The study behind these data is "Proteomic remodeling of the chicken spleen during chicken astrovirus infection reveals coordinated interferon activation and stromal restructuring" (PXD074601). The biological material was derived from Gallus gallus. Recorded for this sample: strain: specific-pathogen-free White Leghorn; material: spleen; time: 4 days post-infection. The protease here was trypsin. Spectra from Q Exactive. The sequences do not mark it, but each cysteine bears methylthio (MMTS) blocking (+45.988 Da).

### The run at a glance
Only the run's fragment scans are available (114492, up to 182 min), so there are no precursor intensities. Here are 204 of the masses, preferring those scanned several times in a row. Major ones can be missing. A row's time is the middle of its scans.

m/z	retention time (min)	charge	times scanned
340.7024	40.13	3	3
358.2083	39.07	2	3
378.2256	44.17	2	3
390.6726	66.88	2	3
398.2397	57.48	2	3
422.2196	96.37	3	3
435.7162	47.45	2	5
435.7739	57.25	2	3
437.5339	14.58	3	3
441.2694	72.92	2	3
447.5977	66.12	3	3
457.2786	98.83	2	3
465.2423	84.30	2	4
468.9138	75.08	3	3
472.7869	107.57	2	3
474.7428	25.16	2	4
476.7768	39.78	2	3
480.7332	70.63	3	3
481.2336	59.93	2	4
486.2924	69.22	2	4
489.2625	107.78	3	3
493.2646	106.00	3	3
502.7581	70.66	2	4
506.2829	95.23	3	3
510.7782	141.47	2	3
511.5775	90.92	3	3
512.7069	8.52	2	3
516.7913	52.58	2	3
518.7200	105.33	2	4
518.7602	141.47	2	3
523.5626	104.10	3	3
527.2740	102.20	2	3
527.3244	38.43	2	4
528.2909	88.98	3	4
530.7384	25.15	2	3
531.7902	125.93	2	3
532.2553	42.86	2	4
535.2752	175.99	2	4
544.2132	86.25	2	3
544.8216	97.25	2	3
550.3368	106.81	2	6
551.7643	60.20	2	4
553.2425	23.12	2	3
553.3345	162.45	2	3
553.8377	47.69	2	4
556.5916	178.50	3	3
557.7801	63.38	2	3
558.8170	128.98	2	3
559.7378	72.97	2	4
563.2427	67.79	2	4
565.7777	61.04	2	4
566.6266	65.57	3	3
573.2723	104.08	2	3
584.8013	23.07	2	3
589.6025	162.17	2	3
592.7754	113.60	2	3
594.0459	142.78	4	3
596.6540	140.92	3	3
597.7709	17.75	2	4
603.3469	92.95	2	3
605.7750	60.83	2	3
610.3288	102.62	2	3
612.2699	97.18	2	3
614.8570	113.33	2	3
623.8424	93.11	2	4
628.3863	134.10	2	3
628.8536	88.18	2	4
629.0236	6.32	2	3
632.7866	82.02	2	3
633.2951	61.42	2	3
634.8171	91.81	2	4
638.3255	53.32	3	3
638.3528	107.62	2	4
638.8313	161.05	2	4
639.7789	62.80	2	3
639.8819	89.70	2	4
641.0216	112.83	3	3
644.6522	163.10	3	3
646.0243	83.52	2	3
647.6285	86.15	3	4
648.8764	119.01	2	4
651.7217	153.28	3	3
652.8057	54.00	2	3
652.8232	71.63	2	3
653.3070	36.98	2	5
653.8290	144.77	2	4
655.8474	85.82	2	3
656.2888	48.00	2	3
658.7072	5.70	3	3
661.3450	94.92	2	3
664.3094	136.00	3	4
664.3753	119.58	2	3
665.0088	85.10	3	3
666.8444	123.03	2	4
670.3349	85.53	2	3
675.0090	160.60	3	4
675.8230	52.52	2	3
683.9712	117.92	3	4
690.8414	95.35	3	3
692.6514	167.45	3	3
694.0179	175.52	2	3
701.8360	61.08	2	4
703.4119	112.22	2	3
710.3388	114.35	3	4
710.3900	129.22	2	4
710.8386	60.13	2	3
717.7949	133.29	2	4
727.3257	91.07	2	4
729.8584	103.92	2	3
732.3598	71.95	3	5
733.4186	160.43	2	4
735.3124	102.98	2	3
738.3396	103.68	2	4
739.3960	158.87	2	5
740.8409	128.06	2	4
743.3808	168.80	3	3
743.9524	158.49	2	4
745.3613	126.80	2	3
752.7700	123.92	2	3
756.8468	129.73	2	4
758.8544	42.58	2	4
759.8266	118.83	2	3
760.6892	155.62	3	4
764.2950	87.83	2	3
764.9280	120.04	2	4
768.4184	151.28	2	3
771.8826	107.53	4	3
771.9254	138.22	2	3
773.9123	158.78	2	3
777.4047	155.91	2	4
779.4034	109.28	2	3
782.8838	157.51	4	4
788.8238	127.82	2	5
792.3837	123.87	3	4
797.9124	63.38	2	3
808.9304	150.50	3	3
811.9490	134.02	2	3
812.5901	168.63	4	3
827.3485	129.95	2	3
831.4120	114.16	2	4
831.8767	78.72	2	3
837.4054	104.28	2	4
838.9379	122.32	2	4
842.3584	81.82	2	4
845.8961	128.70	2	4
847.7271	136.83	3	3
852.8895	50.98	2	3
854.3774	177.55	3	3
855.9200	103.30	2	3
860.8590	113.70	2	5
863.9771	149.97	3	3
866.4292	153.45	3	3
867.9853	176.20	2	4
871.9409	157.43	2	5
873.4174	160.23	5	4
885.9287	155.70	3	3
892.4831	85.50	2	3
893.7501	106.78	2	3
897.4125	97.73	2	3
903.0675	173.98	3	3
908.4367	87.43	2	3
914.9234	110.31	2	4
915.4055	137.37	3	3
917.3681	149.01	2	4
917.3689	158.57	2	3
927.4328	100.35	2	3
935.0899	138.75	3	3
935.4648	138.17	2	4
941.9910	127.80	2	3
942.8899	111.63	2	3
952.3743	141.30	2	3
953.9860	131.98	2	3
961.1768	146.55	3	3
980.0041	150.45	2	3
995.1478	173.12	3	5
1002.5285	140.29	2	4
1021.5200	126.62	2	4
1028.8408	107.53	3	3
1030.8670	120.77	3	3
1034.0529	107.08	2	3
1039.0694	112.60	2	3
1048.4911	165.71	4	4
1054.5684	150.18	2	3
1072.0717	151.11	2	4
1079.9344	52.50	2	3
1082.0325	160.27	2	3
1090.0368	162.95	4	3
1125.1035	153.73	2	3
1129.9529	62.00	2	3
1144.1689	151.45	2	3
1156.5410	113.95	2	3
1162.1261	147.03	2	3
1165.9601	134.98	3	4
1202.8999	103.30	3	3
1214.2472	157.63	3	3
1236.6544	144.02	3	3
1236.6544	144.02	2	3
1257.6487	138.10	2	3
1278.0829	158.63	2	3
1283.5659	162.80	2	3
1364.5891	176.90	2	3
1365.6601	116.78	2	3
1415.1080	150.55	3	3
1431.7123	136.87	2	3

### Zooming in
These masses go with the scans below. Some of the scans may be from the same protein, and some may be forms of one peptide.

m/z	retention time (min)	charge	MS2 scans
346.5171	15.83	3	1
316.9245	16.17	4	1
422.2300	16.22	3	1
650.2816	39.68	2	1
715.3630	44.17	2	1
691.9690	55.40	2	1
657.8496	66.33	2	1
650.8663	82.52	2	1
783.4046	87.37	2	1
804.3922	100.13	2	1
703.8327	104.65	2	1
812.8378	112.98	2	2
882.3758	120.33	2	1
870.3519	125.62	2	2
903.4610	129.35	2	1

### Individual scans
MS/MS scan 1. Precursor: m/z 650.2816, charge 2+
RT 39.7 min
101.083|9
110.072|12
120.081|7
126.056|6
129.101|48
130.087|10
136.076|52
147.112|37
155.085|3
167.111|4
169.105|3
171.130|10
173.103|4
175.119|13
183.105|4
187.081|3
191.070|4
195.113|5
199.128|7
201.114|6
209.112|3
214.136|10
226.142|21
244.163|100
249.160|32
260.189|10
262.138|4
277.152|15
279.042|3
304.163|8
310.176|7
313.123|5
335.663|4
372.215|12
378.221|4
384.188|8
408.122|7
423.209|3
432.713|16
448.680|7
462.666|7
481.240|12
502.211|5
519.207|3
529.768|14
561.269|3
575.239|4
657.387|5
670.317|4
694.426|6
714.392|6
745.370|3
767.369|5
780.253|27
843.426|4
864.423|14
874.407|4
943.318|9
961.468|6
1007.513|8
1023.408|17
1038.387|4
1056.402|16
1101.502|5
Peak labels: 147.112 [y1+], 244.163 [y2+], 745.370 [y6+], 874.407 [y7+], 1023.408 [y8+], 277.152 [b2+], 1056.402 [b8+], 129.101 [y1-H2O+], 130.087 [y1-NH3+], 1038.387 [b8-H2O+], 249.160 [a2+], 502.211 [internal EEKD], 136.076 [Imm-Y]
Possible sequences:
- LYCEEEKDPK: 98%
Source protein: Isoleucine--tRNA ligase, mitochondrial (IARS2, Q5ZKA2)

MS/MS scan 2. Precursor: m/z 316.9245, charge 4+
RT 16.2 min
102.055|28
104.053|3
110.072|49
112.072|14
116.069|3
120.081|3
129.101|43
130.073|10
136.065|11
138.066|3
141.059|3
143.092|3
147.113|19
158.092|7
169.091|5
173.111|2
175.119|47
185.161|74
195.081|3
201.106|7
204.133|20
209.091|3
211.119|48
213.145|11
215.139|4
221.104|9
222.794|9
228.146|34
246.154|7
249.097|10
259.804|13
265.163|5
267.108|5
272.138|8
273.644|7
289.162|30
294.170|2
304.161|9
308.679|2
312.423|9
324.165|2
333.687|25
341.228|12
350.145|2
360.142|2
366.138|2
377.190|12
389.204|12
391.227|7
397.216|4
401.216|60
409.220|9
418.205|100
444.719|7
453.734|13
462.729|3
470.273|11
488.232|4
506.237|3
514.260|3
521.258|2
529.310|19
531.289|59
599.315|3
Peak labels: 175.119 [y1+], 304.161 [y2+], 401.216 [y3+], 529.310 [y4+], 333.687 [y5++], 222.794 [y5+++], 462.729 [y7++], 228.146 [b2+], 341.228 [b3+], 470.273 [b4+], 599.315 [b5+], 158.092 [y1-NH3+], 389.204 [y6-H2O++], 211.119 [b2-NH3+], 312.423 [precursor-H2O++++], 102.055 [Imm-E], 110.072 [Imm-H]
Possible sequences:
- ARLEEHKPER: 99%
Source protein: Translationally-controlled tumor protein homolog (TPT1, P43347)

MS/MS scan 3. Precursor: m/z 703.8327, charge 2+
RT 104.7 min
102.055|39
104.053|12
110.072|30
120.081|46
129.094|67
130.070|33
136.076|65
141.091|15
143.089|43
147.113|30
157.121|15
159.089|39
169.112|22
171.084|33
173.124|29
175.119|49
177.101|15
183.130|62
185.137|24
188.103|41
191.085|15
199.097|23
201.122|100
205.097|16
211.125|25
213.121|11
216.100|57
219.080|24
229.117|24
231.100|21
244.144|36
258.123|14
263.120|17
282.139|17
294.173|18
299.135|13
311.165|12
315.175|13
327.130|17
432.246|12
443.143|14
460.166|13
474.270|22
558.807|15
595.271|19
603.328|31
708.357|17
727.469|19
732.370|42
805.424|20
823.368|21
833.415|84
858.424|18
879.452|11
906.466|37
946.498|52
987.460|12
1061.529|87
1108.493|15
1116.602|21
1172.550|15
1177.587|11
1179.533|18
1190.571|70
Peak labels: 175.119 [y1+], 603.328 [y4+], 732.370 [y5+], 833.415 [y6+], 946.498 [y7+], 1061.529 [y8+], 1190.571 [y9+], 216.100 [b2+], 460.166 [b4+], 1172.550 [y9-H2O+], 327.130 [b3-H2O+], 443.143 [b4-NH3+], 188.103 [a2+], 102.055 [Imm-E], 159.089 [Imm-W]
Possible sequences:
- NTEDLTEEWLR selected as M+1: 90%
Source protein: Glia maturation factor (GMFB, Q5ZJ22)

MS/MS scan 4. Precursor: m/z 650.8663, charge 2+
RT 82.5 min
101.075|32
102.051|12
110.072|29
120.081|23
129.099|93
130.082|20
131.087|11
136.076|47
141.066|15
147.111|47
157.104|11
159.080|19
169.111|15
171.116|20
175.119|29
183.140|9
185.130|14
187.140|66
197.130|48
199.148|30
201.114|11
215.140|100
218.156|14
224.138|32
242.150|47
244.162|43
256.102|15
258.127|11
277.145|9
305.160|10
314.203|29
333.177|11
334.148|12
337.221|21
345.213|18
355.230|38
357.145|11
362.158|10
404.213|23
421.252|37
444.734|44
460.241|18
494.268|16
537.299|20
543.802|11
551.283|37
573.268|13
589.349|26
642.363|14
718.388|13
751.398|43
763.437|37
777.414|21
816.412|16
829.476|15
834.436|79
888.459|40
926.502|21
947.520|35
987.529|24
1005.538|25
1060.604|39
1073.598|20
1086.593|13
Peak labels: 147.111 [y1+], 333.177 [y3+], 751.398 [y7+], 888.459 [y8+], 444.734 [y8++], 987.529 [y9+], 494.268 [y9++], 1086.593 [y10+], 543.802 [y10++], 215.140 [b2+], 314.203 [b3+], 197.130 [b2-H2O+], 589.349 [b6-H2O+], 642.363 [precursor-NH3++], 110.072 [Imm-H], 120.081 [Imm-F]
Possible sequences:
- TLVVHGFTLGEK: 99%
Source protein: Isoleucine--tRNA ligase, mitochondrial (IARS2, Q5ZKA2)

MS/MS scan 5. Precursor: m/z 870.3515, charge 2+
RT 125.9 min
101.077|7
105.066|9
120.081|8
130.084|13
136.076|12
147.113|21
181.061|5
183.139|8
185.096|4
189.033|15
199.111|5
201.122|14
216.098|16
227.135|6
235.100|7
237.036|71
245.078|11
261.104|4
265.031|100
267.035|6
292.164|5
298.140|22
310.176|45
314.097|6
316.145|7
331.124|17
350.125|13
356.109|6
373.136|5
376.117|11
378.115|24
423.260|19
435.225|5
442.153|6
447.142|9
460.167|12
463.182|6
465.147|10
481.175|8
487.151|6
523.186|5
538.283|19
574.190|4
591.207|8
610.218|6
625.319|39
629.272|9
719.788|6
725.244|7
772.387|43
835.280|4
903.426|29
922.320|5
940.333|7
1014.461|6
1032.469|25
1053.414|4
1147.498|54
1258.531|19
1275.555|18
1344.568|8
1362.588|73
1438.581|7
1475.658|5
Peak labels: 147.113 [y1+], 310.176 [y2+], 423.260 [y3+], 538.283 [y4+], 625.319 [y5+], 772.387 [y6+], 903.426 [y7+], 1032.469 [y8+], 1147.498 [y9+], 1275.555 [y10+], 1362.588 [y11+], 265.031 [b2+], 378.115 [b3+], 465.147 [b4+], 130.084 [y1-NH3+], 292.164 [y2-H2O+], 1014.461 [y8-H2O+], 1258.531 [y10-NH3+], 629.272 [y10-H2O++], 1344.568 [y11-H2O+], 237.036 [a2+], 201.122 [internal IS], 216.098 [internal SQ], 245.078 [internal DE], 331.124 [internal SQD], 373.136 [internal QDE], 376.117 [internal DEM], 460.167 [internal SQDE], 481.175 [internal MFSD], 523.186 [internal DEMF], 120.081 [Imm-F], 136.076 [Imm-Y]
Possible sequences:
- DCISQDEMFSDIYK: 99%
Source protein: Translationally-controlled tumor protein homolog (TPT1, P43347)

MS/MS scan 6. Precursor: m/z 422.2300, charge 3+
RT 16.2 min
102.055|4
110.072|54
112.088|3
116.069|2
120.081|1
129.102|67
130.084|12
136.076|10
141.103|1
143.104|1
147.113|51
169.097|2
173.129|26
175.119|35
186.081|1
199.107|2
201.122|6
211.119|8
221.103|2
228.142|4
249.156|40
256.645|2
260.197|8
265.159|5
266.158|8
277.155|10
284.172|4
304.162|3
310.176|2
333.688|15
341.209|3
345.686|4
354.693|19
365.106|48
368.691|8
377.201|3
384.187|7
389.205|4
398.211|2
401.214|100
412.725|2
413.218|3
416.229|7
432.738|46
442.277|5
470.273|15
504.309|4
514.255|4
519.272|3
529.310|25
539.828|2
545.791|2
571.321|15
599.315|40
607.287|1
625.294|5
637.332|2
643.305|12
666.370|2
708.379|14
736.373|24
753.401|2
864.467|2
The same neutral mass as scan 2, at another charge and at about the same time. Recurring here: that scan's b4+, b5+, y1+, y2+, y3+, y4+ and y5++.
Peak labels: 175.119 [y1+], 304.162 [y2+], 401.214 [y3+], 529.310 [y4+], 265.159 [y4++], 666.370 [y5+], 333.688 [y5++], 398.211 [y6++], 519.272 [y8++], 470.273 [b4+], 599.315 [b5+], 736.373 [b6+], 368.691 [b6++], 864.467 [b7+], 432.738 [b7++], 545.791 [b9++], 384.187 [y3-NH3+], 256.645 [y4-NH3++], 389.205 [y6-H2O++], 211.119 [b2-NH3+], 442.277 [a4+], 571.321 [a5+], 708.379 [a6+], 416.229 [precursor-H2O+++], 102.055 [Imm-E], 110.072 [Imm-H], 112.088 [Imm-R-NH3]
Possible sequences:
- ARLEEHKPER: 99%
Source protein: Translationally-controlled tumor protein homolog (TPT1, P43347)

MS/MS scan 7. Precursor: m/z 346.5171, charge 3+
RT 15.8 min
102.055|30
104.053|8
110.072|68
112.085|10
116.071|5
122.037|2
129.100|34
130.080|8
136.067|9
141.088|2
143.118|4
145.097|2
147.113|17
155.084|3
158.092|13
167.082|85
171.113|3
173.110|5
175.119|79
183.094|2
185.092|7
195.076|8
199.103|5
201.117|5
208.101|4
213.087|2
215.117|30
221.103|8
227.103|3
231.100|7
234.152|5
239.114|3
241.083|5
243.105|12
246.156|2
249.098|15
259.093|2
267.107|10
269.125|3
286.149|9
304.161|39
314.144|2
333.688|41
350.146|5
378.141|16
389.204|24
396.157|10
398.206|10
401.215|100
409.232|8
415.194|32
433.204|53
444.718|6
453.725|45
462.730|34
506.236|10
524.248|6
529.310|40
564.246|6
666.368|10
Compared with scan 6, the neutral mass is about 227.14 Da lighter. The peaks in common include scan 6's y1+, y2+, y3+, y4+, y5+, y5++ and y6++.
Peak labels: 175.119 [y1+], 304.161 [y2+], 401.215 [y3+], 529.310 [y4+], 666.368 [y5+], 333.688 [y5++], 398.206 [y6++], 462.730 [y7++], 158.092 [y1-NH3+], 286.149 [y2-H2O+], 389.204 [y6-H2O++], 453.725 [y7-H2O++], 227.103 [internal PE], 239.114 [internal EH-CO], 241.083 [internal EE-H2O], 249.098 [internal EH-H2O], 259.093 [internal EE], 267.107 [internal EH], 524.248 [internal EEHK], 102.055 [Imm-E], 110.072 [Imm-H]
Possible sequences:
- LEEHKPER: 99%
Source protein: Translationally-controlled tumor protein homolog (TPT1, P43347)

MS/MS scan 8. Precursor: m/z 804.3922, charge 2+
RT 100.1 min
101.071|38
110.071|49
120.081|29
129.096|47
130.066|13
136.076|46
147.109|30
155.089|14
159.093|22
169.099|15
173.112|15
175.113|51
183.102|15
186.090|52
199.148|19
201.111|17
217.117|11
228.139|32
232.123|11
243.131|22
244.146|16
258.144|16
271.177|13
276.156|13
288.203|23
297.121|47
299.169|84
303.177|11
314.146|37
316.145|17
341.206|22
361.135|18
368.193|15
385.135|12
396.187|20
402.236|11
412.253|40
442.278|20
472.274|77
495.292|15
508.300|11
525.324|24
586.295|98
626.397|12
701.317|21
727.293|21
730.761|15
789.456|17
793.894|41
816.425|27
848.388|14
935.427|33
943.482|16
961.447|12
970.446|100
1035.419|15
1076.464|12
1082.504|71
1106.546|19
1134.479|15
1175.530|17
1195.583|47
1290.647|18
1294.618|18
Peak labels: 303.177 [y2+], 586.295 [y5+], 701.317 [y6+], 848.388 [y7+], 935.427 [y8+], 1082.504 [y9+], 1195.583 [y10+], 1294.618 [y11+], 186.090 [b2+], 314.146 [b3+], 297.121 [b3-NH3+], 396.187 [b4-NH3+], 101.071 [a1+], 120.081 [Imm-F]
Possible sequences:
- QGQVIFSFN(+0.98)GPEQR: 99%
Source protein: Leukocyte surface antigen CD47 (CD47, A0A8V0XHV1)

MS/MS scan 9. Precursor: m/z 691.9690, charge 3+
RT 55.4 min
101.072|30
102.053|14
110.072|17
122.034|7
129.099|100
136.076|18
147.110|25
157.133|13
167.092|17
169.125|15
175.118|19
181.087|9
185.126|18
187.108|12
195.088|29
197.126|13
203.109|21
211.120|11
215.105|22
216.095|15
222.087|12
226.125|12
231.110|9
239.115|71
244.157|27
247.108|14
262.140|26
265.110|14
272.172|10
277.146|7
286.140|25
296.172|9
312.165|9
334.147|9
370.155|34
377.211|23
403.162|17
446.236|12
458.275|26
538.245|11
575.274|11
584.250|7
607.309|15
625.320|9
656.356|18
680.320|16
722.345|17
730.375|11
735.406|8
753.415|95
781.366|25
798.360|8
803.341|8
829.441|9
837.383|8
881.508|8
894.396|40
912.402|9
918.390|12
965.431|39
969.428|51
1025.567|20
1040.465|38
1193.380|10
Peak labels: 147.110 [y1+], 262.140 [y2+], 656.356 [y6+], 753.415 [y7+], 377.211 [y7++], 881.508 [y8+], 803.341 [y14++], 918.390 [y16++], 239.115 [b2+], 370.155 [b3+], 584.250 [b5+], 1193.380 [b10+], 735.406 [y7-H2O+], 211.120 [a2+], 607.309 [internal PPTPVD], 110.072 [Imm-H]
Possible sequences:
- THMVDSCDEEKPPTPVDK: 99%
Source protein: Leukocyte surface antigen CD47 (CD47, A0A8V0XHV1)

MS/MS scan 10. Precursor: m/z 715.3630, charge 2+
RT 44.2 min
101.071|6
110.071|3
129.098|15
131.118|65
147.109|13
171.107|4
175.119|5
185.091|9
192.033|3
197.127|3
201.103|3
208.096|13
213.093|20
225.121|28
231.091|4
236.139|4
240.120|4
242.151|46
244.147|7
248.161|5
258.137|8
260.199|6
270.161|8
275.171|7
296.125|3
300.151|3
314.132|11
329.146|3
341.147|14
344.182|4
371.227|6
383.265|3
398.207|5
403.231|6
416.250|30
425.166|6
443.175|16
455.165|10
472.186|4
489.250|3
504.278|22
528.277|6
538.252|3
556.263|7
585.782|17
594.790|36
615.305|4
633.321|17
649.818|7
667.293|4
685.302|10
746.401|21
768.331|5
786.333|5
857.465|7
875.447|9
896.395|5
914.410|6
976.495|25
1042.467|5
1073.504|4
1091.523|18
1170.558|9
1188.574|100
Peak labels: 275.171 [y2+], 403.231 [y3+], 504.278 [y4+], 633.321 [y5+], 746.401 [y6+], 875.447 [y7+], 976.495 [y8+], 1091.523 [y9+], 1188.574 [y10+], 594.790 [y10++], 242.151 [b2+], 615.305 [y5-H2O+], 1073.504 [y9-H2O+], 1170.558 [y10-H2O+], 585.782 [y10-H2O++], 649.818 [y11-H2O++], 225.121 [b2-NH3+], 538.252 [b5-NH3+], 667.293 [b6-NH3+], 341.147 [internal QPD], 344.182 [internal TEL], 443.175 [internal PDTE], 556.263 [internal PDTEL], 685.302 [internal PDTELE], 101.071 [Imm-Q]
Possible sequences:
- LQPDTELETQQK: 99%
Source protein: Isoleucine--tRNA ligase, mitochondrial (IARS2, Q5ZKA2)

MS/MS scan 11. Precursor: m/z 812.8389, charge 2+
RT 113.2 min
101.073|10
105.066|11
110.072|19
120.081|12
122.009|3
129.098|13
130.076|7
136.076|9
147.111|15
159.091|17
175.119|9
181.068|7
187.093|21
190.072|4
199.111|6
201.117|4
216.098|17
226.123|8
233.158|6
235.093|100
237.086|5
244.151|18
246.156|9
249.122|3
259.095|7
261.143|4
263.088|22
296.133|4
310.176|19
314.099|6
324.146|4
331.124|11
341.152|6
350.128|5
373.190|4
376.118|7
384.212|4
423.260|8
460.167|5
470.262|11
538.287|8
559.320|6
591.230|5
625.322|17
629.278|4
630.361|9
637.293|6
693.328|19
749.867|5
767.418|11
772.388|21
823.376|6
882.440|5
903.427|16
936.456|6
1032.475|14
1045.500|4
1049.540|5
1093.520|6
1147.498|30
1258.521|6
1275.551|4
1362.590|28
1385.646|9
Against scan 5, this peptide measures about 115.03 Da lighter. Shared peaks include scan 5's y4+, y5+, y6+, y7+, y8+, y9+, y10+ and y11+. Shifted by that mass: scan 5's b3+ to 263.088 (b2+ here).
Peak labels: 147.111 [y1+], 310.176 [y2+], 423.260 [y3+], 538.287 [y4+], 625.322 [y5+], 772.388 [y6+], 903.427 [y7+], 1032.475 [y8+], 1147.498 [y9+], 1275.551 [y10+], 1362.590 [y11+], 263.088 [b2+], 1258.521 [y10-NH3+], 629.278 [y10-H2O++], 460.167 [b4-H2O+], 122.009 [a1+], 235.093 [a2+], 216.098 [internal SQ], 331.124 [internal SQD], 376.118 [internal DEM], 120.081 [Imm-F], 136.076 [Imm-Y]
Possible sequences:
- CISQDEMFSDIYK: 99%
Source protein: Translationally-controlled tumor protein homolog (TPT1, P43347)

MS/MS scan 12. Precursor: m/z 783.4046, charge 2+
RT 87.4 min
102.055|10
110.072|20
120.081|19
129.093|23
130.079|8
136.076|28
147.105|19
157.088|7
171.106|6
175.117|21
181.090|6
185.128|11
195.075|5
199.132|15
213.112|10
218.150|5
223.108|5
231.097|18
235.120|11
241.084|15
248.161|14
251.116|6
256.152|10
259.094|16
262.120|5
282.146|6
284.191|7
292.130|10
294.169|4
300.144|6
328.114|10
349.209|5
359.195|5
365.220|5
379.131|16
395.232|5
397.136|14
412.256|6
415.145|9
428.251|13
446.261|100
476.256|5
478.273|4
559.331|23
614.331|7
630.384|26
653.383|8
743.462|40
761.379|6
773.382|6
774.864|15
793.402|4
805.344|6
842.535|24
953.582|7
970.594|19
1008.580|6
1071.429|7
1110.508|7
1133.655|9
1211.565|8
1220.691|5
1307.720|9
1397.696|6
Peak labels: 248.161 [y2+], 349.209 [y3+], 446.261 [y4+], 630.384 [y6+], 743.462 [y7+], 842.535 [y8+], 970.594 [y9+], 1133.655 [y10+], 1220.691 [y11+], 1307.720 [y12+], 259.094 [b2+], 428.251 [y4-H2O+], 241.084 [b2-H2O+], 328.114 [b3-H2O+], 415.145 [b4-H2O+], 805.344 [b7-H2O+], 102.055 [a1+], 231.097 [a2+], 185.128 [internal IA], 292.130 [internal YQ], 412.256 [internal QVIA], 136.076 [Imm-Y]
Possible sequences:
- EESSYQVIALPTTK: 99%
Source protein: Isoleucine--tRNA ligase, mitochondrial (IARS2, Q5ZKA2)

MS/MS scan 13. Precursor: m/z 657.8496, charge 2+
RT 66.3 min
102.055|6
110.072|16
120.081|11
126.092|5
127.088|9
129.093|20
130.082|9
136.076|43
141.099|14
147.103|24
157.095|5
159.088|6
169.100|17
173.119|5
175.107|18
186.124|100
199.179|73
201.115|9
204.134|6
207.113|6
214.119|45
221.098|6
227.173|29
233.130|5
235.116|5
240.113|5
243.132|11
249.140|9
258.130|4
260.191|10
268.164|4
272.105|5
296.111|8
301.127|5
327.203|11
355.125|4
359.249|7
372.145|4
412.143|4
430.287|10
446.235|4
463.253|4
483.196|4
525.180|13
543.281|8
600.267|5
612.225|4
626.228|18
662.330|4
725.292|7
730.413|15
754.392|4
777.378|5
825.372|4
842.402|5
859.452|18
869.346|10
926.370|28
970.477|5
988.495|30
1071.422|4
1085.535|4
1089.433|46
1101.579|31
Peak labels: 730.413 [y7+], 859.452 [y8+], 988.495 [y9+], 1101.579 [y10+], 214.119 [b2+], 327.203 [b3+], 970.477 [y9-H2O+], 186.124 [a2+], 102.055 [Imm-E]
Possible sequences:
- NVLEEGNEAVIK: 90%
Source protein: Isoleucine--tRNA ligase, mitochondrial (IARS2, Q5ZKA2)

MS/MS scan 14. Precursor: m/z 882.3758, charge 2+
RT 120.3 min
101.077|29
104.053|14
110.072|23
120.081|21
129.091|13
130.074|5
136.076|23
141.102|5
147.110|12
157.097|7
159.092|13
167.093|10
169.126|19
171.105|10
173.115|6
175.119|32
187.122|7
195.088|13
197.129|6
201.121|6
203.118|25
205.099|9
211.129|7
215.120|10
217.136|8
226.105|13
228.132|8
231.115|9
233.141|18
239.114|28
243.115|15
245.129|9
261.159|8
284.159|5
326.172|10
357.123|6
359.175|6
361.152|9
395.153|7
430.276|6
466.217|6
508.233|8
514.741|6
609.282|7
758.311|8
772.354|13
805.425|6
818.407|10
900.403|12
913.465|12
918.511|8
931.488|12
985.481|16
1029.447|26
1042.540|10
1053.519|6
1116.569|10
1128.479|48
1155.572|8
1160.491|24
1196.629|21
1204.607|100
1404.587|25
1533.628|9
Peak labels: 175.119 [y1+], 508.233 [y4+], 609.282 [y5+], 772.354 [y6+], 900.403 [y7+], 1029.447 [y8+], 1160.491 [y9+], 1533.628 [y12+], 231.115 [b2+], 359.175 [b3+], 758.311 [y12-H2O++], 203.118 [a2+], 104.053 [Imm-M], 136.076 [Imm-Y]
Possible sequences:
- MVQNMMEQYTAMMR: 99%
Source protein: Plasmalemma vesicle associated protein (PLVAP, A0A1L1RZT1)

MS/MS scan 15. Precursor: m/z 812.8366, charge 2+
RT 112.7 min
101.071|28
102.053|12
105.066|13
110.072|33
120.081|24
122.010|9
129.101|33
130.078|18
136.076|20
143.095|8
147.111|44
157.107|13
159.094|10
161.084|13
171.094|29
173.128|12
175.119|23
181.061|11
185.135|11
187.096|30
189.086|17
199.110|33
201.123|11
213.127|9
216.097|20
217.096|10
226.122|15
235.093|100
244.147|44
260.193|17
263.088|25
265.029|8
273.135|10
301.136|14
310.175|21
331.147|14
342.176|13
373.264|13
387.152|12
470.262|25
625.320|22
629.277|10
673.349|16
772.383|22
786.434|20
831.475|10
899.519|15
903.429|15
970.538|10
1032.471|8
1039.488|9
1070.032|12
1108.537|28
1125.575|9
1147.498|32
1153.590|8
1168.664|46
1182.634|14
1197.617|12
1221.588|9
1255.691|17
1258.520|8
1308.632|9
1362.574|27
The same precursor as scan 11. Recurring here: scan 11's y1+, y2+, y5+, y6+, y7+, y8+, y9+ and y11+.
Peak labels: 147.111 [y1+], 310.175 [y2+], 625.320 [y5+], 772.383 [y6+], 903.429 [y7+], 1032.471 [y8+], 1147.498 [y9+], 1362.574 [y11+], 263.088 [b2+], 129.101 [y1-H2O+], 1258.520 [y10-NH3+], 629.277 [y10-H2O++], 122.010 [a1+], 235.093 [a2+], 101.071 [Imm-Q], 120.081 [Imm-F], 136.076 [Imm-Y]
Possible sequences:
- CISQDEMFSDIYK: 99%
Source protein: Translationally-controlled tumor protein homolog (TPT1, P43347)

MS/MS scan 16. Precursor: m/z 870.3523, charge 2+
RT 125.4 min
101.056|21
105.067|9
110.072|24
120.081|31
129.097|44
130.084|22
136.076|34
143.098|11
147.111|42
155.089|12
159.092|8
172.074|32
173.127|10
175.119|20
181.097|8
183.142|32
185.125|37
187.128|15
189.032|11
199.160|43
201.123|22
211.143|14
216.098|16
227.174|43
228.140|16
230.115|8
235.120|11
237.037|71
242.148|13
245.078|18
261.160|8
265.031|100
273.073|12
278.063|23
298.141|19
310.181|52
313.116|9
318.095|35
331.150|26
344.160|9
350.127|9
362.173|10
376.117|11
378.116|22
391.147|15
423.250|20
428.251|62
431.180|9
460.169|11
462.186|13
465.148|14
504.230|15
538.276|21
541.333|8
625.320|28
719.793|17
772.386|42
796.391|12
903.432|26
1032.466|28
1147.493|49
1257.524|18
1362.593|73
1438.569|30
The same precursor as scan 5. Recurring here: scan 5's y1+, y2+, y5+, y6+, y7+, y8+, y9+ and y11+.
Peak labels: 147.111 [y1+], 310.181 [y2+], 625.320 [y5+], 772.386 [y6+], 903.432 [y7+], 1032.466 [y8+], 1147.493 [y9+], 1362.593 [y11+], 265.031 [b2+], 378.116 [b3+], 465.148 [b4+], 130.084 [y1-NH3+], 237.037 [a2+], 173.127 [internal IS-CO], 201.123 [internal IS], 216.098 [internal SQ], 245.078 [internal DE], 376.117 [internal DEM], 460.169 [internal SQDE], 120.081 [Imm-F], 136.076 [Imm-Y]
Possible sequences:
- DCISQDEMFSDIYK: 99%
Source protein: Translationally-controlled tumor protein homolog (TPT1, P43347)

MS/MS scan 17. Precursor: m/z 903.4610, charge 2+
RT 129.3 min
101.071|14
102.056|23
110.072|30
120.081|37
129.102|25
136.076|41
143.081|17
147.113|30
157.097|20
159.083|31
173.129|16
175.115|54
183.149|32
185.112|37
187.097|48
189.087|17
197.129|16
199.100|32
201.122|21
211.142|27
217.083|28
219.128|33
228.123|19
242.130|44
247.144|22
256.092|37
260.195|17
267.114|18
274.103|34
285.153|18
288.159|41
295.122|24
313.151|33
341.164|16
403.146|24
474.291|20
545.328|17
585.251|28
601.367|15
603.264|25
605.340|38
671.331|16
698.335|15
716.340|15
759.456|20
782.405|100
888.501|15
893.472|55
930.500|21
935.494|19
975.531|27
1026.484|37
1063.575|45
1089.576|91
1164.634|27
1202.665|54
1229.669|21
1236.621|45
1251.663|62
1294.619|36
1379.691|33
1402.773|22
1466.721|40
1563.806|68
Peak labels: 147.113 [y1+], 260.195 [y2+], 474.291 [y4+], 545.328 [y5+], 759.456 [y7+], 888.501 [y8+], 975.531 [y9+], 1089.576 [y10+], 1202.665 [y11+], 1402.773 [y13+], 217.083 [b2+], 274.103 [b3+], 403.146 [b4+], 603.264 [b6+], 716.340 [b7+], 129.102 [y1-H2O+], 256.092 [b3-H2O+], 585.251 [b6-H2O+], 698.335 [b7-H2O+], 189.087 [a2+], 102.056 [Imm-E]
Possible sequences:
- DTGESLINSETIADVIK selected as M+1: 99%
Source protein: Isoleucine--tRNA ligase, mitochondrial (IARS2, Q5ZKA2)

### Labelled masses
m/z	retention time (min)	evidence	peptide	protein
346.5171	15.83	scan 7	LEEHKPER	TPT1
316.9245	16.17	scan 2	ARLEEHKPER	TPT1
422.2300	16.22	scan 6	ARLEEHKPER	TPT1
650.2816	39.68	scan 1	LYCEEEKDPK	IARS2
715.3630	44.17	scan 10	LQPDTELETQQK	IARS2
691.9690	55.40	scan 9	THMVDSCDEEKPPTPVDK	CD47
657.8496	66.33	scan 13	NVLEEGNEAVIK	IARS2
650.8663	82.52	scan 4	TLVVHGFTLGEK	IARS2
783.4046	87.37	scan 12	EESSYQVIALPTTK	IARS2
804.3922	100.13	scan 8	QGQVIFSFN(+0.98)GPEQR	CD47
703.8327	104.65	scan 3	NTEDLTEEWLR selected as M+1	GMFB
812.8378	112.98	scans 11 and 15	CISQDEMFSDIYK	TPT1
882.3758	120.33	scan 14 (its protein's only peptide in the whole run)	MVQNMMEQYTAMMR	PLVAP (rests on one peptide)
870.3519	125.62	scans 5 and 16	DCISQDEMFSDIYK	TPT1
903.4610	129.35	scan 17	DTGESLINSETIADVIK selected as M+1	IARS2

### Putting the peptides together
- Scans 1, 4, 10, 12, 13 and 17: 6 peptides of Isoleucine--tRNA ligase, mitochondrial (IARS2, Q5ZKA2). These scans cover residues 65-76, 419-430, 524-540, 635-646, 791-800 and 956-969 of its 1000 residues.
- Scans 2, 5, 6, 7, 11, 15 and 16: 4 peptides of Translationally-controlled tumor protein homolog (TPT1, P43347). These scans cover residues 6-19 and 101-110 of its 172 residues.
- Scans 8 and 9: 2 peptides of Leukocyte surface antigen CD47 (CD47, A0A8V0XHV1). These scans cover residues 61-74 and 130-147 of its 332 residues.